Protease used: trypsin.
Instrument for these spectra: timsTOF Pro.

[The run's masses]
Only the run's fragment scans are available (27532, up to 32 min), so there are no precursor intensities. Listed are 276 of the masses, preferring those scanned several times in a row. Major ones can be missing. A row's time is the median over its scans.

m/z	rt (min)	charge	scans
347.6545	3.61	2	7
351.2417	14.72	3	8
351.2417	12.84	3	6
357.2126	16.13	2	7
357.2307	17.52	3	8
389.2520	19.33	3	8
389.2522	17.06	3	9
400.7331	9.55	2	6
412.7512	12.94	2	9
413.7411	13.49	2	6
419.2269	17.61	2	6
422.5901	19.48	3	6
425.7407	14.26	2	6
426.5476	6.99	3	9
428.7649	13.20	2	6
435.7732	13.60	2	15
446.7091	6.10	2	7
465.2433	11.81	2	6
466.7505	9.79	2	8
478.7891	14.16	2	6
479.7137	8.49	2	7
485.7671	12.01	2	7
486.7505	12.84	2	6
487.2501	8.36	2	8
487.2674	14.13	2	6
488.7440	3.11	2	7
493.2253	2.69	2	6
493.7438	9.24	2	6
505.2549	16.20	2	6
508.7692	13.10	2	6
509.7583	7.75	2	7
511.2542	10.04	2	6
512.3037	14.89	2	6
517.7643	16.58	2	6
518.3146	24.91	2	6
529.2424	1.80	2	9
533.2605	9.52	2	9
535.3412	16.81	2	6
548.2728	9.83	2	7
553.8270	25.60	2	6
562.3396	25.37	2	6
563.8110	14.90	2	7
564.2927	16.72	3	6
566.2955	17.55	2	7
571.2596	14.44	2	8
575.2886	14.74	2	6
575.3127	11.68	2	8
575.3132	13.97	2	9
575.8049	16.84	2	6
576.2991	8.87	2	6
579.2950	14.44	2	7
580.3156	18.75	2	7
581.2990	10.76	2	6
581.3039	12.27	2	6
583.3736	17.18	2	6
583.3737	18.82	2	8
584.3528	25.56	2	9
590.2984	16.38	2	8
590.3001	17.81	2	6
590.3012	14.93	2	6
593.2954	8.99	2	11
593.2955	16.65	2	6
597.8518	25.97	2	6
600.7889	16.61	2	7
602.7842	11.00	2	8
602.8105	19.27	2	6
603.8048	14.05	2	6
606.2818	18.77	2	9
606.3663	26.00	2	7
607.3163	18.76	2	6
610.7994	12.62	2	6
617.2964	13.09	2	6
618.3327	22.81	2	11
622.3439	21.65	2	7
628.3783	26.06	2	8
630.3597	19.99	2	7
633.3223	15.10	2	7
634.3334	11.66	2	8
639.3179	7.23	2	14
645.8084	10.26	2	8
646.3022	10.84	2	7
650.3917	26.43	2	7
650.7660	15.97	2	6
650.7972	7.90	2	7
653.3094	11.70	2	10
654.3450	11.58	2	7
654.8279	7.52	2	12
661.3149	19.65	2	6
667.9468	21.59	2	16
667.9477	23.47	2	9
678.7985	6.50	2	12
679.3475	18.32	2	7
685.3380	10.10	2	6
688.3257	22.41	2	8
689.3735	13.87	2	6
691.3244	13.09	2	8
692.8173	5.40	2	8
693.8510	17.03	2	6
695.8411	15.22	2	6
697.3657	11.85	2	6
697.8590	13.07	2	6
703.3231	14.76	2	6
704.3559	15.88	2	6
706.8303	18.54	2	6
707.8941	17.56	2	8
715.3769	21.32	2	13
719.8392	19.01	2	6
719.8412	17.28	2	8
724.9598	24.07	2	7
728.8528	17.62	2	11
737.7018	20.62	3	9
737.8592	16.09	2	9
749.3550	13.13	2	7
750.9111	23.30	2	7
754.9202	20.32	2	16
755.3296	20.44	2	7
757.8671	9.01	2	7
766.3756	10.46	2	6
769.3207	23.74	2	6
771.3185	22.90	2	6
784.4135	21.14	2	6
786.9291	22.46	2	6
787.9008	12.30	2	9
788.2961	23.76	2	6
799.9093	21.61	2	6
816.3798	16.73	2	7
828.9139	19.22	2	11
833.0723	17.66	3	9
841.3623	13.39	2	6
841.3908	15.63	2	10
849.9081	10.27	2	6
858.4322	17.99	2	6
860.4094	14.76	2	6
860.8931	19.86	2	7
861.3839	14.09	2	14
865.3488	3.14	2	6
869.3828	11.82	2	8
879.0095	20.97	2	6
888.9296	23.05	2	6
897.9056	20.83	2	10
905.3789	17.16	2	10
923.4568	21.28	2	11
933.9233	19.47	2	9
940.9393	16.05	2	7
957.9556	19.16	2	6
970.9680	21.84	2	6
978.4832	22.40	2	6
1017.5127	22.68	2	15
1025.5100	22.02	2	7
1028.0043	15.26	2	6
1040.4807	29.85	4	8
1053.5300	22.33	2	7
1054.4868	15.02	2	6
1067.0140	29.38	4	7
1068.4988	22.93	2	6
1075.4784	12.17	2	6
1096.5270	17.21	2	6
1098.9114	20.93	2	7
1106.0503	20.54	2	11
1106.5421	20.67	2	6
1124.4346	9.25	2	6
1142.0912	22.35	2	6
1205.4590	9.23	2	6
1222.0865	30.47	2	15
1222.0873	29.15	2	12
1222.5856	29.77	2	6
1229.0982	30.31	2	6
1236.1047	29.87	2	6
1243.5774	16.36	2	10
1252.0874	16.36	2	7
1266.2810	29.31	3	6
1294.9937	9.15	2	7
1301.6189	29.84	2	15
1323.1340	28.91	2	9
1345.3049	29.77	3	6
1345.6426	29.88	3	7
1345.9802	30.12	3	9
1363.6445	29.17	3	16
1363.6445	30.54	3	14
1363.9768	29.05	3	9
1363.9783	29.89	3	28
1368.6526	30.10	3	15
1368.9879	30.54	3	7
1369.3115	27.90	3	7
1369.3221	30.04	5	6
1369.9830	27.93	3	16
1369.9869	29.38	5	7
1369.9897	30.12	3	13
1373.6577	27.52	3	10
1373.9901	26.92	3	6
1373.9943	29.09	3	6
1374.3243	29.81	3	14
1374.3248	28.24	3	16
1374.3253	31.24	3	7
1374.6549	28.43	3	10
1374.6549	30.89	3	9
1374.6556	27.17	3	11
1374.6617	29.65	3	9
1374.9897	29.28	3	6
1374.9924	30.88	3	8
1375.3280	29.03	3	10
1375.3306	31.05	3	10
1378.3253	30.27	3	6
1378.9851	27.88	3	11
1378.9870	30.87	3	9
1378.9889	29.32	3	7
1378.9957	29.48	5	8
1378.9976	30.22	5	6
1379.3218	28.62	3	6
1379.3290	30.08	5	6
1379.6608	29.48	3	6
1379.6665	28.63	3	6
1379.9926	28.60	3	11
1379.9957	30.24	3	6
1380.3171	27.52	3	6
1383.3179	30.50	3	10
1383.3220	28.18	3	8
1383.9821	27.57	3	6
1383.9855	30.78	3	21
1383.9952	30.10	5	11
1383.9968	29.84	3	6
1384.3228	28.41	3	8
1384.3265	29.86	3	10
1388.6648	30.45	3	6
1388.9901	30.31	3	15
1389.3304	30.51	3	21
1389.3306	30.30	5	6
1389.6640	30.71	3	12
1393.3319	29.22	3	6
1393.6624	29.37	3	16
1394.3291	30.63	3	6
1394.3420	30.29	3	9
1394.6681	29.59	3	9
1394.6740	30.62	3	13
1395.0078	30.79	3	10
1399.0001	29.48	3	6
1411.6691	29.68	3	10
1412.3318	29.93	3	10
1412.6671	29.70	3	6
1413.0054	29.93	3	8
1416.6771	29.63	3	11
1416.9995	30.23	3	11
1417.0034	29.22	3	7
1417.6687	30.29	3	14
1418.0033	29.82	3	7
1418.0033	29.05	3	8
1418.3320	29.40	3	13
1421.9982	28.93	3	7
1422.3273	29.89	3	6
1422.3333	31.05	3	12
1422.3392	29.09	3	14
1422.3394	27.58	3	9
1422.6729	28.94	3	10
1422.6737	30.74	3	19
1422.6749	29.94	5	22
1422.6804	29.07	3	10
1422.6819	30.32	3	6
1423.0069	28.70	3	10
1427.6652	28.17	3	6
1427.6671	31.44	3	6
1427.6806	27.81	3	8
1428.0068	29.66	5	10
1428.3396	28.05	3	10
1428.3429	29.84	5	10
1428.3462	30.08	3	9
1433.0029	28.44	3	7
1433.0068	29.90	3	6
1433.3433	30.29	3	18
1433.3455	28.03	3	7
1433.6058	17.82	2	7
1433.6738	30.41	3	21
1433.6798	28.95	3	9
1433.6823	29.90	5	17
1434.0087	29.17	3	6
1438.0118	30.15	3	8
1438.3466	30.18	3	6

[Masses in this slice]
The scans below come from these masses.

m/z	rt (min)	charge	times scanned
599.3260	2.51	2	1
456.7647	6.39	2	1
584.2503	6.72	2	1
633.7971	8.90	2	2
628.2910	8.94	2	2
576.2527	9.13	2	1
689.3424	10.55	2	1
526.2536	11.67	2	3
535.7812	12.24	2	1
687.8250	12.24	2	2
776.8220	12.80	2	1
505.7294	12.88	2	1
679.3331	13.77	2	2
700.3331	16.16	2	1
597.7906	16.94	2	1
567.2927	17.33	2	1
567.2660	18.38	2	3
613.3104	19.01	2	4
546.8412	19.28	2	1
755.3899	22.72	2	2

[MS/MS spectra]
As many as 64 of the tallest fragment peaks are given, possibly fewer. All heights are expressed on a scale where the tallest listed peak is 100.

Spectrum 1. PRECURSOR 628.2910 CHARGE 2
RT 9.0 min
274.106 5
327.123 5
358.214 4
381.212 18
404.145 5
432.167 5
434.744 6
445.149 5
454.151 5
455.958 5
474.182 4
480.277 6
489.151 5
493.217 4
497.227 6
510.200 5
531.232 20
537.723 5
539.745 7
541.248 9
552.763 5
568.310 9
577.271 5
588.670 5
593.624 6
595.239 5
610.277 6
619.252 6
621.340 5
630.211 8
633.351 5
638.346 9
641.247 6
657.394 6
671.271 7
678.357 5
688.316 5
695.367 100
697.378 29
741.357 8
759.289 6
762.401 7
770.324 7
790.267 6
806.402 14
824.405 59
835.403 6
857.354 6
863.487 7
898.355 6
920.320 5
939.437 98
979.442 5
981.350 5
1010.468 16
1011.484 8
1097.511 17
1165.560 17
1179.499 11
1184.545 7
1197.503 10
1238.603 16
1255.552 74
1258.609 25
Call: ASSADEGASVAYK
Conf.: almost certain, 99%
Lower-ranked matches: none
Fragment assignments:
381.212,y3
480.277,y4
638.346,y6
695.367,y7
824.405,y8
939.437,y9
1010.468,y10
1097.511,y11
1184.545,y12
432.167,b5
678.357,y7-17
806.402,y8-18
497.227,y10-17^2
671.271,b8-18
857.354,b10-18

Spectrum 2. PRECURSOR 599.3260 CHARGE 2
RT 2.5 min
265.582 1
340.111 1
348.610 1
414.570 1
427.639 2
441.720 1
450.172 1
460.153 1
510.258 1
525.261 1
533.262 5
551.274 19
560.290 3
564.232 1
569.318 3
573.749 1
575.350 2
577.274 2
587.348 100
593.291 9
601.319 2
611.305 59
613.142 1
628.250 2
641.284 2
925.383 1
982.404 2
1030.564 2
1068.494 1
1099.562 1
Call: unidentified

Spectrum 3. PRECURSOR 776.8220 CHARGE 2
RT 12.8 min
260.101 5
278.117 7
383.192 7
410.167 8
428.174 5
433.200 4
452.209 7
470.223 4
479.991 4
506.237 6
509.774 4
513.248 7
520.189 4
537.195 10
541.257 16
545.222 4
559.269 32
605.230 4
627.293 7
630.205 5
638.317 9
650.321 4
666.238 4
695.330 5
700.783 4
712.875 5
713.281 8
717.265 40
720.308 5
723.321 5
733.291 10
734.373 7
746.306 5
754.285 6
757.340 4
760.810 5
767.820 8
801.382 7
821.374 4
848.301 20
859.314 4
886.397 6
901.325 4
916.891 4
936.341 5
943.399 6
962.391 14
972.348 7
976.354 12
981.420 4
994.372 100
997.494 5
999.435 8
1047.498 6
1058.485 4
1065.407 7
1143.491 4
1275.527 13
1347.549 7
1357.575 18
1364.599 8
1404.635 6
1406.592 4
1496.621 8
Call: ELASSAPGSSESGDMQ
Conf.: highly likely, 90%
Lower-ranked matches: none
Fragment assignments:
278.117,y2
537.195,y5
666.238,y6
994.372,y10
1065.407,y11
559.269,b6
1275.527,b14
976.354,y10-18
383.192,b4-18
470.223,b5-18
541.257,b6-18
638.317,b7-18
695.330,b8-18
767.820,precursor-18^2

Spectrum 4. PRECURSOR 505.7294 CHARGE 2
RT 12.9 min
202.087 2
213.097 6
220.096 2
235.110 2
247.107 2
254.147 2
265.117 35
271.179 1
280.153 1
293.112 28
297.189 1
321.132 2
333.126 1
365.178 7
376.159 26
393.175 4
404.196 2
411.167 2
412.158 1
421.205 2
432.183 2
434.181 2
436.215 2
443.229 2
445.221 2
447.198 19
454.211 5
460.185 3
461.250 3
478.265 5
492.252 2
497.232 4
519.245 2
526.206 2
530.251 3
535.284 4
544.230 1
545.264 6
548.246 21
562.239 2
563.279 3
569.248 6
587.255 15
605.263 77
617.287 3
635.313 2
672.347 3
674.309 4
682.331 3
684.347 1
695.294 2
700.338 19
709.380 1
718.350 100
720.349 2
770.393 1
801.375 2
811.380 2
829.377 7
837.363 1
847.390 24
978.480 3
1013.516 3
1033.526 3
Call: YELGTAYGH
Conf.: almost certain, 99%
Lower-ranked matches: none
Fragment assignments:
213.097,y2
376.159,y3
447.198,y4
548.246,y5
605.263,y6
718.350,y7
847.390,y8
293.112,b2
587.255,y6-18
700.338,y7-18
829.377,y8-18
617.287,b6-18
837.363,b8-18
265.117,a2
393.175,internal GTAY

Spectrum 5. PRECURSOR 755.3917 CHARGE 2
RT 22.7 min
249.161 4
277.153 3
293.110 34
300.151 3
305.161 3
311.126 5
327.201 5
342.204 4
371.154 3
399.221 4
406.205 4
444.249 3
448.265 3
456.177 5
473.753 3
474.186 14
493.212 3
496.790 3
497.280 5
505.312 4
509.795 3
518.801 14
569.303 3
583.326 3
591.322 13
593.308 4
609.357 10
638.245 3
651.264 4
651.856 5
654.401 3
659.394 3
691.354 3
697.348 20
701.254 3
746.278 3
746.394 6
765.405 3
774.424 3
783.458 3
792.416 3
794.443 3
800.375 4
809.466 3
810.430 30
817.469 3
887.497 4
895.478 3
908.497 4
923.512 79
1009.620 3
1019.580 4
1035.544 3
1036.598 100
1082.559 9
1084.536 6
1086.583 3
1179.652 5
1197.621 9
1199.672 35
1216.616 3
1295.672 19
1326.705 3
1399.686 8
Call: KPTTPGDILLYEY
Conf.: almost certain, 99%
Lower-ranked matches: none
Fragment assignments:
311.126,y2
474.186,y3
327.201,b3
697.348,b7
810.430,b8
923.512,b9
1036.598,b10
518.801,b10^2
1199.672,b11
293.110,y2-18
456.177,y3-18
792.416,b8-18
1019.580,b10-17
509.795,b10-18^2
591.322,b11-18^2
746.394,precursor-18^2
277.153,internal LY
371.154,internal TPGD
399.221,internal GDIL
609.357,internal PGDILL

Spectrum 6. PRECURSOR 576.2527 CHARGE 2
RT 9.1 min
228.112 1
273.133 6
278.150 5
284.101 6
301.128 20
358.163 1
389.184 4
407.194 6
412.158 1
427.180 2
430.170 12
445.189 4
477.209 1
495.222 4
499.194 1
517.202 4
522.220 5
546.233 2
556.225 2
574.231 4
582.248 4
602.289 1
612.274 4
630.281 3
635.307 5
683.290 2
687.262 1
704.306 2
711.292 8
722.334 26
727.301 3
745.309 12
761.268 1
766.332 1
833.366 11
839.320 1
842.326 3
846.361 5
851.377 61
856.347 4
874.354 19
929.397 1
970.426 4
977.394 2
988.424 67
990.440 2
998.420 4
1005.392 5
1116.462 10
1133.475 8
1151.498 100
Call: YHESIDEMK
Conf.: almost certain, 99%
Lower-ranked matches: none
Fragment assignments:
278.150,y2
407.194,y3
522.220,y4
635.307,y5
722.334,y6
851.377,y7
301.128,b2
430.170,b3
517.202,b4
630.281,b5
745.309,b6
874.354,b7
1005.392,b8
389.184,y3-18
833.366,y7-18
970.426,y8-18
412.158,b3-18
499.194,b4-18
612.274,b5-18
727.301,b6-18
856.347,b7-18
273.133,a2
602.289,a5
846.361,a7
977.394,a8
1151.498,precursor
445.189,internal ESID

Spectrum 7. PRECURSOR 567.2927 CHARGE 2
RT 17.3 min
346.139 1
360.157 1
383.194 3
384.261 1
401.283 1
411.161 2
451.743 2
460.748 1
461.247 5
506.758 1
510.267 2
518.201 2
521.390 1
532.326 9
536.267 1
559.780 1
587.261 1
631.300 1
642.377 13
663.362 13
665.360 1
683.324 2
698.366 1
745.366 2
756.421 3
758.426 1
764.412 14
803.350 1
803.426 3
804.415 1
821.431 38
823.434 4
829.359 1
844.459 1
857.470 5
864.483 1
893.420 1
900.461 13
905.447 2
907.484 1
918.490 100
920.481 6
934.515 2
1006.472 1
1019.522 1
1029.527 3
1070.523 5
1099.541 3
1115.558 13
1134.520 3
Call: NTPGTMMILR
Conf.: almost certain, 99%
Lower-ranked matches: none
Fragment assignments:
401.283,y3
532.326,y4
663.362,y5
764.412,y6
821.431,y7
918.490,y8
1019.522,y9
510.267,y9^2
384.261,y3-17
803.426,y7-18
804.415,y7-17
900.461,y8-18
829.359,b8-17

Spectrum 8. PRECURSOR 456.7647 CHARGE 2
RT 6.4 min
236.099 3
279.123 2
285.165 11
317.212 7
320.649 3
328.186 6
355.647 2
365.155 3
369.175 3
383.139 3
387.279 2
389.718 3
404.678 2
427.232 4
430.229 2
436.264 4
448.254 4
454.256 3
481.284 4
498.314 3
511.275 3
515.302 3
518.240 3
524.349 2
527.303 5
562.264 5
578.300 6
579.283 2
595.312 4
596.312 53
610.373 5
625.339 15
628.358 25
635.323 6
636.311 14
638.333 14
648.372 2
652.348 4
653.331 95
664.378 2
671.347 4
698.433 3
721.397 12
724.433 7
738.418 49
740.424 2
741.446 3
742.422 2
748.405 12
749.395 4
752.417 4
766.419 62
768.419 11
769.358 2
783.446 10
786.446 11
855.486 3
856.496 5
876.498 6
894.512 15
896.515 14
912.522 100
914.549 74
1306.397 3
Call: QRPVDGLK
Conf.: almost certain, 98%
Lower-ranked matches: none
Fragment assignments:
317.212,y3
628.358,y6
285.165,b2
481.284,b4
596.312,b5
653.331,b6
766.419,b7
578.300,b5-18
579.283,b5-17
635.323,b6-18
636.311,b6-17
748.405,b7-18
749.395,b7-17
625.339,a6
738.418,a7
448.254,precursor-17^2
912.522,precursor
369.175,internal PVDG

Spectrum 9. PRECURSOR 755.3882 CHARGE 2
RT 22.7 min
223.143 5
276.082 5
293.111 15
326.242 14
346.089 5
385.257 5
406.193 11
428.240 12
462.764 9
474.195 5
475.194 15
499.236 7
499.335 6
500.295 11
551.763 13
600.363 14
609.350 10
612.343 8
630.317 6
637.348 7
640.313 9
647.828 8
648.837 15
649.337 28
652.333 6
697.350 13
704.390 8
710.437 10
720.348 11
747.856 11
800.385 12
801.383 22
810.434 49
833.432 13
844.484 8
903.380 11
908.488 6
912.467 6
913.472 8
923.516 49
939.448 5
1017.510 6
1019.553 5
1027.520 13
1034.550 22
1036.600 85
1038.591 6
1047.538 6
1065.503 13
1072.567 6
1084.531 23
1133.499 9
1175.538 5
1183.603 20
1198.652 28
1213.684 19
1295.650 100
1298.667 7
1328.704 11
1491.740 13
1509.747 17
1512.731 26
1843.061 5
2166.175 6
Same precursor as scan 5 and at about the same time. The peaks in common include scan 5's b7, b8, b9 and b10.
Call: KPTTPGDILLYEY
Conf.: almost certain, 99%
Lower-ranked matches: none
Fragment assignments:
697.350,b7
810.434,b8
923.516,b9
1036.600,b10
1328.704,b12
293.111,y2-18
406.193,internal LYE

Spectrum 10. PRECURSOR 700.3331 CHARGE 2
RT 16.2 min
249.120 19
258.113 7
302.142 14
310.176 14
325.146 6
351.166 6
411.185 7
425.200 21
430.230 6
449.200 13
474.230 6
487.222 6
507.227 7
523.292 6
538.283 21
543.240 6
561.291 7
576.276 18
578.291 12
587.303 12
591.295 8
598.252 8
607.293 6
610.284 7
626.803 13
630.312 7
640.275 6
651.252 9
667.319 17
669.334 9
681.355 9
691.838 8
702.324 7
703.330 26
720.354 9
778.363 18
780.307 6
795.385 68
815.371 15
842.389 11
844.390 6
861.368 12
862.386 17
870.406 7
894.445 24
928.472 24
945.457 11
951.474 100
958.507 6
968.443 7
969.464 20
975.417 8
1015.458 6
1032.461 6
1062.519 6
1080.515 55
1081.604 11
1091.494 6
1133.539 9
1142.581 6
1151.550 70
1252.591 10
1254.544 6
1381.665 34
Call: FTAEGVQEIDYK
Conf.: almost certain, 99%
Lower-ranked matches: none
Fragment assignments:
310.176,y2
425.200,y3
538.283,y4
667.319,y5
795.385,y6
894.445,y7
951.474,y8
1080.515,y9
1151.550,y10
576.276,y10^2
1252.591,y11
626.803,y11^2
249.120,b2
449.200,b4
862.386,b8
778.363,y6-17
1062.519,y9-18
1133.539,y10-18
302.142,b3-18
844.390,b8-18

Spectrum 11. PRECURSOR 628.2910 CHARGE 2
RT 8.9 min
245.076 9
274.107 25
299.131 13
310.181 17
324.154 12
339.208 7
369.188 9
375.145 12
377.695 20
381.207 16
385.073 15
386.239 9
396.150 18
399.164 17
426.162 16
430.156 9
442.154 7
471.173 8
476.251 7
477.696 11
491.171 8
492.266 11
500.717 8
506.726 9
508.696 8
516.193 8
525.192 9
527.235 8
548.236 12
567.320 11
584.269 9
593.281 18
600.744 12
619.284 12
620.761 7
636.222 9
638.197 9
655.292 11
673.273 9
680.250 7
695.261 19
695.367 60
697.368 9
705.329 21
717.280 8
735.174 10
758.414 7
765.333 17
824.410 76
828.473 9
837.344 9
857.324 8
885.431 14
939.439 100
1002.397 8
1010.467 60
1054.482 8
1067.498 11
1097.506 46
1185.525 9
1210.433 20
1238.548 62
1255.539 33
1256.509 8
The same precursor as scan 1 and at about the same time. Recurring here: that scan's y3, y7, y8, y9, y10 and y11.
Call: ASSADEGASVAYK
Conf.: almost certain, 99%
Lower-ranked matches: none
Fragment assignments:
310.181,y2
381.207,y3
567.320,y5
695.367,y7
824.410,y8
939.439,y9
1010.467,y10
1097.506,y11
584.269,y12-17^2
299.131,b4-18
619.284,precursor-18^2

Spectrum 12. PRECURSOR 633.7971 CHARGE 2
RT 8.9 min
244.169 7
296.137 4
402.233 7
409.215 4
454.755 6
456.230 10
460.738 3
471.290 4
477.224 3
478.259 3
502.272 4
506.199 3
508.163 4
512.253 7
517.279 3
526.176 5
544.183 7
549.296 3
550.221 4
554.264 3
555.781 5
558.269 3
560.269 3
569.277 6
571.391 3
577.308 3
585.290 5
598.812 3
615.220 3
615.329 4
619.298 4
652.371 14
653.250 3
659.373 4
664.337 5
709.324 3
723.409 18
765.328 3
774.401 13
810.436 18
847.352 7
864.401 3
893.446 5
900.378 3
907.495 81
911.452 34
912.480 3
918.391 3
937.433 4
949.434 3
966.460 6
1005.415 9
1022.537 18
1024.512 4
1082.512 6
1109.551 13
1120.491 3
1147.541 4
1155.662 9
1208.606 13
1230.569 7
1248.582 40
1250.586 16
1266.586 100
Call: EDDPSAHLASPK
Conf.: almost certain, 99%
Lower-ranked matches: none
Fragment assignments:
244.169,y2
402.233,y4
652.371,y6
723.409,y7
810.436,y8
907.495,y9
1022.537,y10
569.277,y11^2
544.183,b5
615.220,b6
1120.491,b11
560.269,y11-18^2
526.176,b5-18
847.352,b8-18
918.391,b9-18
1005.415,b10-18
1266.586,precursor
409.215,internal SAHL
577.308,internal PSAHLA

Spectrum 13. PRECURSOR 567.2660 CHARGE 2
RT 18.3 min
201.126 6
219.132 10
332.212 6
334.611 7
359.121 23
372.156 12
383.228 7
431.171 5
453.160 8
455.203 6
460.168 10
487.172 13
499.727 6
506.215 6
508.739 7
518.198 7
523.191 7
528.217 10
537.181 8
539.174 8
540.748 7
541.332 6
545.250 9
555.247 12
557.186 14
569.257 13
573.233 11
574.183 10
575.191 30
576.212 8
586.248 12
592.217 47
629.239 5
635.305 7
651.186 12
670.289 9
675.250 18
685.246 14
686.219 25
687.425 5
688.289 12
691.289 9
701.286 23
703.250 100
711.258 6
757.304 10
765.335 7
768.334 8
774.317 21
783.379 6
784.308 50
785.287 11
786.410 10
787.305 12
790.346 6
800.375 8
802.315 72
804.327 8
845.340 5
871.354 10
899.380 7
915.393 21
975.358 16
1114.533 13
Call: TDDQDQVITV
Conf.: almost certain, 99%
Lower-ranked matches: none
Fragment assignments:
219.132,y2
332.212,y3
460.168,b4
575.191,b5
703.250,b6
802.315,b7
915.393,b8
201.126,y2-18
541.332,y5-18
557.186,b5-18
685.246,b6-18
686.219,b6-17
784.308,b7-18
785.287,b7-17
675.250,a6
774.317,a7
487.172,internal DQDQ

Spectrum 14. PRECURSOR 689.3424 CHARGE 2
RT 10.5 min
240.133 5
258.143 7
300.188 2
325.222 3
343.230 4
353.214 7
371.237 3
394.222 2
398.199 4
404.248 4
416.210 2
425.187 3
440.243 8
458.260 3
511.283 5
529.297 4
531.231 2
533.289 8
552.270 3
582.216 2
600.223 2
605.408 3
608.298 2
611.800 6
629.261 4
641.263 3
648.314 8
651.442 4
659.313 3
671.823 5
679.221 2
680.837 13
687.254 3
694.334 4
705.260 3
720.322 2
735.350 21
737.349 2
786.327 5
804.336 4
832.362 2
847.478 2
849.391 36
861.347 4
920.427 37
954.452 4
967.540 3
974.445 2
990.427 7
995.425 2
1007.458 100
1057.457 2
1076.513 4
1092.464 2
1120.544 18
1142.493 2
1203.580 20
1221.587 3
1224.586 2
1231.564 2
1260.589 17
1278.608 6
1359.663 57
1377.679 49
Call: VGTISANSDETVGK
Conf.: almost certain, 99%
Lower-ranked matches: none
Fragment assignments:
404.248,y4
533.289,y5
648.314,y6
735.350,y7
849.391,y8
920.427,y9
1007.458,y10
1120.544,y11
1221.587,y12
1278.608,y13
258.143,b3
458.260,b5
529.297,b6
974.445,b10
1231.564,b13
832.362,y8-17
990.427,y10-17
1203.580,y12-18
1260.589,y13-18
240.133,b3-18
353.214,b4-18
440.243,b5-18
511.283,b6-18
1377.679,precursor

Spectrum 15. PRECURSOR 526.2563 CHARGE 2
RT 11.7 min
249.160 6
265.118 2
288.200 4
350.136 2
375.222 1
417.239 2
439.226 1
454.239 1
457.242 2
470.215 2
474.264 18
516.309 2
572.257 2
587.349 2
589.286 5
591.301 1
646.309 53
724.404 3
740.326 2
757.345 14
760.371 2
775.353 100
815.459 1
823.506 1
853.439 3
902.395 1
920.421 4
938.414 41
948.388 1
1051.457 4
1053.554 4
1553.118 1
Call: LYEGDGELR
Conf.: almost certain, 99%
Lower-ranked matches: none
Fragment assignments:
288.200,y2
417.239,y3
474.264,y4
589.286,y5
646.309,y6
775.353,y7
938.414,y8
457.242,y4-17
572.257,y5-17
757.345,y7-18
920.421,y8-18
249.160,a2

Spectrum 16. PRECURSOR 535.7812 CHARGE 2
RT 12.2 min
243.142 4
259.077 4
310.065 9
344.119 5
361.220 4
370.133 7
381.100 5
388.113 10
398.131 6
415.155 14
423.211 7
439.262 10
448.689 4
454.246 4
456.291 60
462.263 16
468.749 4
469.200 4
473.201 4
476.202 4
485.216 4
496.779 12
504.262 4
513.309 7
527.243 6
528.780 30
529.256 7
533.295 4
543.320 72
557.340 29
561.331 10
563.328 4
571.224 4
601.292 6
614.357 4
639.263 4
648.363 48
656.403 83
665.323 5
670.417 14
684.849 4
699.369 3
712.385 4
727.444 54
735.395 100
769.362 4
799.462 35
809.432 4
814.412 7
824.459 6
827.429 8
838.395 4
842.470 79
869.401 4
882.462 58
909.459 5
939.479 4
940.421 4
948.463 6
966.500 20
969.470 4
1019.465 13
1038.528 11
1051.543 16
Call: NNDALSPAIR
Conf.: almost certain, 99%
Lower-ranked matches: none
Fragment assignments:
456.291,y4
543.320,y5
656.403,y6
727.444,y7
842.470,y8
344.119,b3
415.155,b4
439.262,y4-17
824.459,y8-18
939.479,y9-17
398.131,b4-17

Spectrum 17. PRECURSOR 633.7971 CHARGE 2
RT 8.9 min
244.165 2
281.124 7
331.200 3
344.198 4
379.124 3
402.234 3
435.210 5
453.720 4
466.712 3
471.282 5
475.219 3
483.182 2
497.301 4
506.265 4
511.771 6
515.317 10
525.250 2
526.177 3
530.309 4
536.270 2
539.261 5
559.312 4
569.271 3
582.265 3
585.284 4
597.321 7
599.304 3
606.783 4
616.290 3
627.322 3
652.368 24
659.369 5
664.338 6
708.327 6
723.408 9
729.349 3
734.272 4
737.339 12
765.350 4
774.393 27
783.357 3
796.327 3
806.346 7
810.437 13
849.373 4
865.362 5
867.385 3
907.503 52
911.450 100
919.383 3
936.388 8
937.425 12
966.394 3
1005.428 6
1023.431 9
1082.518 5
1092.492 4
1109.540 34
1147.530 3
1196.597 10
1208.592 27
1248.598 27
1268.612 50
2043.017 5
The same precursor as scan 12 and at about the same time. Shared peaks include scan 12's y2, y4, y6, y7, y8, y9 and y11^2.
Call: EDDPSAHLASPK
Conf.: almost certain, 99%
Lower-ranked matches: none
Fragment assignments:
244.165,y2
331.200,y3
402.234,y4
515.317,y5
652.368,y6
723.408,y7
810.437,y8
907.503,y9
511.771,y10^2
569.271,y11^2
865.362,b8
936.388,b9
1023.431,b10
497.301,y5-18
526.177,b5-18
734.272,b7-18
1005.428,b10-18
506.265,internal PSAHL

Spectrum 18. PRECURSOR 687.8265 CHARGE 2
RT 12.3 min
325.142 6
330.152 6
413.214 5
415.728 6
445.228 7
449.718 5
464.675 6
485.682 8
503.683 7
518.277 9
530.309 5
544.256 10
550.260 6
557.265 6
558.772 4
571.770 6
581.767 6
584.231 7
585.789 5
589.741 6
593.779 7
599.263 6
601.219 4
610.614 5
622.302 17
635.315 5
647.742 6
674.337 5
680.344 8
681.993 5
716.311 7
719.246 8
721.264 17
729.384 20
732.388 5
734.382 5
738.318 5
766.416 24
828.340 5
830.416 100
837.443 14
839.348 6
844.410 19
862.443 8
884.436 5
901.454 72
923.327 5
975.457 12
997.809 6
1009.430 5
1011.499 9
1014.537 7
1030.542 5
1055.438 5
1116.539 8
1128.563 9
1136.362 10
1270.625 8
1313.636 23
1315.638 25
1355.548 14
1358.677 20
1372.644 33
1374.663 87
Call: MN(deam)NIAPQSPVM(ox)R
Conf.: about even, 40%
Lower-ranked matches: MNN(deam)IAPQSPVM(ox)R, less likely, 10%
Fragment assignments (first sequence):
518.277,y4
830.416,y7
901.454,y8
1014.537,y9
1128.563,y10
622.302,y11^2
766.416,y7-64
884.436,y8-17

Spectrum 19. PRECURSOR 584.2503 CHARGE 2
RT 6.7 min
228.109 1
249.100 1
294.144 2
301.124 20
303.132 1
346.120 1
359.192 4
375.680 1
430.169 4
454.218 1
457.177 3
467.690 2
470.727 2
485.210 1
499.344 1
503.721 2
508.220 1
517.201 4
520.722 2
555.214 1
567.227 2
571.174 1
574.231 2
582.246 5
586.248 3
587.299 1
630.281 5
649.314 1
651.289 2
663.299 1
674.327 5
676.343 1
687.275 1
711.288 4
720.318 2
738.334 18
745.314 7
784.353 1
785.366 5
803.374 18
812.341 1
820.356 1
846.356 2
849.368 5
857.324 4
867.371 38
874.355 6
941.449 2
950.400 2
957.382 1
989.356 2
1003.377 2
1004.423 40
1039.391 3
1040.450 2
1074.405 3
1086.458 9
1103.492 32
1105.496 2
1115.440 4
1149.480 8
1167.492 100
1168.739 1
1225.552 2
Compared with scan 6, this peptide measures about 16.00 Da heavier. Recurring here: that scan's b2, b3, b4, b5, b6 and b7. Moved by the same mass: scan 6's y2 to 294.144, y5 to 651.289, y6 to 738.334, y7 to 867.371.
Call: YHESIDEM(ox)K
Conf.: almost certain, 99%
Lower-ranked matches: none
Fragment assignments:
294.144,y2
651.289,y5
738.334,y6
867.371,y7
1004.423,y8
301.124,b2
430.169,b3
517.201,b4
630.281,b5
745.314,b6
874.355,b7
359.192,y3-64
587.299,y5-64
674.327,y6-64
720.318,y6-18
803.374,y7-64
849.368,y7-18
957.382,b8-64
1003.377,b8-18
846.356,a7
1167.492,precursor

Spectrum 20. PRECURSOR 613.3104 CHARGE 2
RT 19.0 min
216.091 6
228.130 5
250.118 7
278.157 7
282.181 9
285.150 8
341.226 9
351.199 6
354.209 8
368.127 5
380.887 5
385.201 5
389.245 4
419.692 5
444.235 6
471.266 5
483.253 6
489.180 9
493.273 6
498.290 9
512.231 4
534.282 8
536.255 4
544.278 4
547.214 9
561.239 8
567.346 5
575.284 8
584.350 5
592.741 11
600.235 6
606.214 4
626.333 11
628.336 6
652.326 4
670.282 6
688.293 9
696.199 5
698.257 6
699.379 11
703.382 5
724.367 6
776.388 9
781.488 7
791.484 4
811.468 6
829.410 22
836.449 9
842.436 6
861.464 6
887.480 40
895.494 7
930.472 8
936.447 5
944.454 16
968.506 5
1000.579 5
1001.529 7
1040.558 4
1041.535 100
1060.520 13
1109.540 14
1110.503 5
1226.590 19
Call: ALPDAQFEVVH
Conf.: about even, 55%
Lower-ranked matches: none
Fragment assignments:
354.209,y3
483.253,y4
829.410,y7
944.454,y8
282.181,b3

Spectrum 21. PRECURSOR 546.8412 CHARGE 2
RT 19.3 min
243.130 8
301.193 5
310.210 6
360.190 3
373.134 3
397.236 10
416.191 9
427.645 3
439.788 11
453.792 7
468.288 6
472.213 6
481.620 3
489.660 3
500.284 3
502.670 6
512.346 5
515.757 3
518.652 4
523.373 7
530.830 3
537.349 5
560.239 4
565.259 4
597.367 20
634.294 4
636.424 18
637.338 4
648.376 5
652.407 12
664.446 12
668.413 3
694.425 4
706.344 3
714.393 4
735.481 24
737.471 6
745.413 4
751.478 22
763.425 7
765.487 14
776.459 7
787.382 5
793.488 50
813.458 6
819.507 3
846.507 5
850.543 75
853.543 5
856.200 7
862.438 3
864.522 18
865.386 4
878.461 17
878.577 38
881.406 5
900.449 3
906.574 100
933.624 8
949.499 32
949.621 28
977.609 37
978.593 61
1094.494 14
Call: IEVVRPVIAP
Conf.: almost certain, 99%
Lower-ranked matches: none
Fragment assignments:
652.407,y6
751.478,y7
850.543,y8
243.130,b2
597.367,b5
694.425,b6
793.488,b7
906.574,b8
453.792,b8^2
977.609,b9
776.459,b7-17
878.577,a8
310.210,internal PVI

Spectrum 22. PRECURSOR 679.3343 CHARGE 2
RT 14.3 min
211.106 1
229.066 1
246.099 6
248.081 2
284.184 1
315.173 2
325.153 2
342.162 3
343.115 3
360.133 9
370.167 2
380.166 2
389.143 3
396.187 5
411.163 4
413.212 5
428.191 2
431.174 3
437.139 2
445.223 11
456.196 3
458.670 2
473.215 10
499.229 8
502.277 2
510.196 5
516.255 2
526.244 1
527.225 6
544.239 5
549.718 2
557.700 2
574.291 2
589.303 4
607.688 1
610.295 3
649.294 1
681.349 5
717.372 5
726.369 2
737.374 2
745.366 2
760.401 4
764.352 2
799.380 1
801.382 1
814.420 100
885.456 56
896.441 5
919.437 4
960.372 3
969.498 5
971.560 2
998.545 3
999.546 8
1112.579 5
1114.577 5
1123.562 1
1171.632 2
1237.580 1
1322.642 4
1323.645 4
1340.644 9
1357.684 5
Call: MNNIAPQSPVMR
Conf.: almost certain, 99%
Lower-ranked matches: none
Fragment assignments:
502.277,y4
589.303,y5
717.372,y6
814.420,y7
885.456,y8
998.545,y9
1112.579,y10
360.133,b3
473.215,b4
229.066,b2-17
456.196,b4-17
526.244,b5-18
527.225,b5-17
445.223,a4
413.212,internal NNIA

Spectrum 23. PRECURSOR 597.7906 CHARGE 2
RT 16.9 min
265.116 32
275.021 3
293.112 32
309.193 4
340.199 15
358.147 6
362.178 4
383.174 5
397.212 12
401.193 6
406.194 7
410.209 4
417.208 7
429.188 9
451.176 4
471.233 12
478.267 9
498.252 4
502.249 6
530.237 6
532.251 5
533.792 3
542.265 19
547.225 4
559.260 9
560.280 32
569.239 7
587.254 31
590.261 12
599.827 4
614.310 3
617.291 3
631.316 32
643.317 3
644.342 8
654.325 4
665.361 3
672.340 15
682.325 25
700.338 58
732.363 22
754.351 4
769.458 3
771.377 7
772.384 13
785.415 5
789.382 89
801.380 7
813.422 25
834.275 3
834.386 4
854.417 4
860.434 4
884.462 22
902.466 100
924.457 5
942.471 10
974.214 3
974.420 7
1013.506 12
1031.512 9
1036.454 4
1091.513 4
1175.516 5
Compared with scan 4, this peptide measures about 184.12 Da heavier. Shared peaks include that scan's b2. Moved by the same mass: scan 4's y2 to 397.212 (y4 here), y3 to 560.280 (y5 here), y4 to 631.316 (y6 here), y5 to 732.363 (y7 here), y6 to 789.382 (y8 here).
Call: YELGTAYGHIA
Conf.: almost certain, 99%
Lower-ranked matches: none
Fragment assignments:
340.199,y3
397.212,y4
560.280,y5
631.316,y6
732.363,y7
789.382,y8
902.466,y9
1031.512,y10
293.112,b2
406.194,b3
771.377,y8-18
884.462,y9-18
1013.506,y10-18
617.291,b6-18
974.420,b9-18
265.116,a2
358.147,internal YGH
429.188,internal AYGH
471.233,internal YGHI

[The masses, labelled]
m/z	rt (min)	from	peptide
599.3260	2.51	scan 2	not assigned
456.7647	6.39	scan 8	QRPVDGLK
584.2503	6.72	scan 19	YHESIDEM(ox)K
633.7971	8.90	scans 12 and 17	EDDPSAHLASPK
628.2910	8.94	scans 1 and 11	ASSADEGASVAYK
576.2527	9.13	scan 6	YHESIDEMK
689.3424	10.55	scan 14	VGTISANSDETVGK
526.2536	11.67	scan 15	LYEGDGELR
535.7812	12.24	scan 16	NNDALSPAIR
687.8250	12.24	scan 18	MN(deam)NIAPQSPVM(ox)R (only a guess)
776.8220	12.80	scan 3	ELASSAPGSSESGDMQ
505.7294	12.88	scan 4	YELGTAYGH
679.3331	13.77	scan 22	MNNIAPQSPVMR
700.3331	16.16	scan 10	FTAEGVQEIDYK
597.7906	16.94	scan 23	YELGTAYGHIA
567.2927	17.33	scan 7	NTPGTMMILR
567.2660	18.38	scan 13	TDDQDQVITV
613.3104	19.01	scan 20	ALPDAQFEVVH (uncertain)
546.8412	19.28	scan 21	IEVVRPVIAP
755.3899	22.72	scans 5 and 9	KPTTPGDILLYEY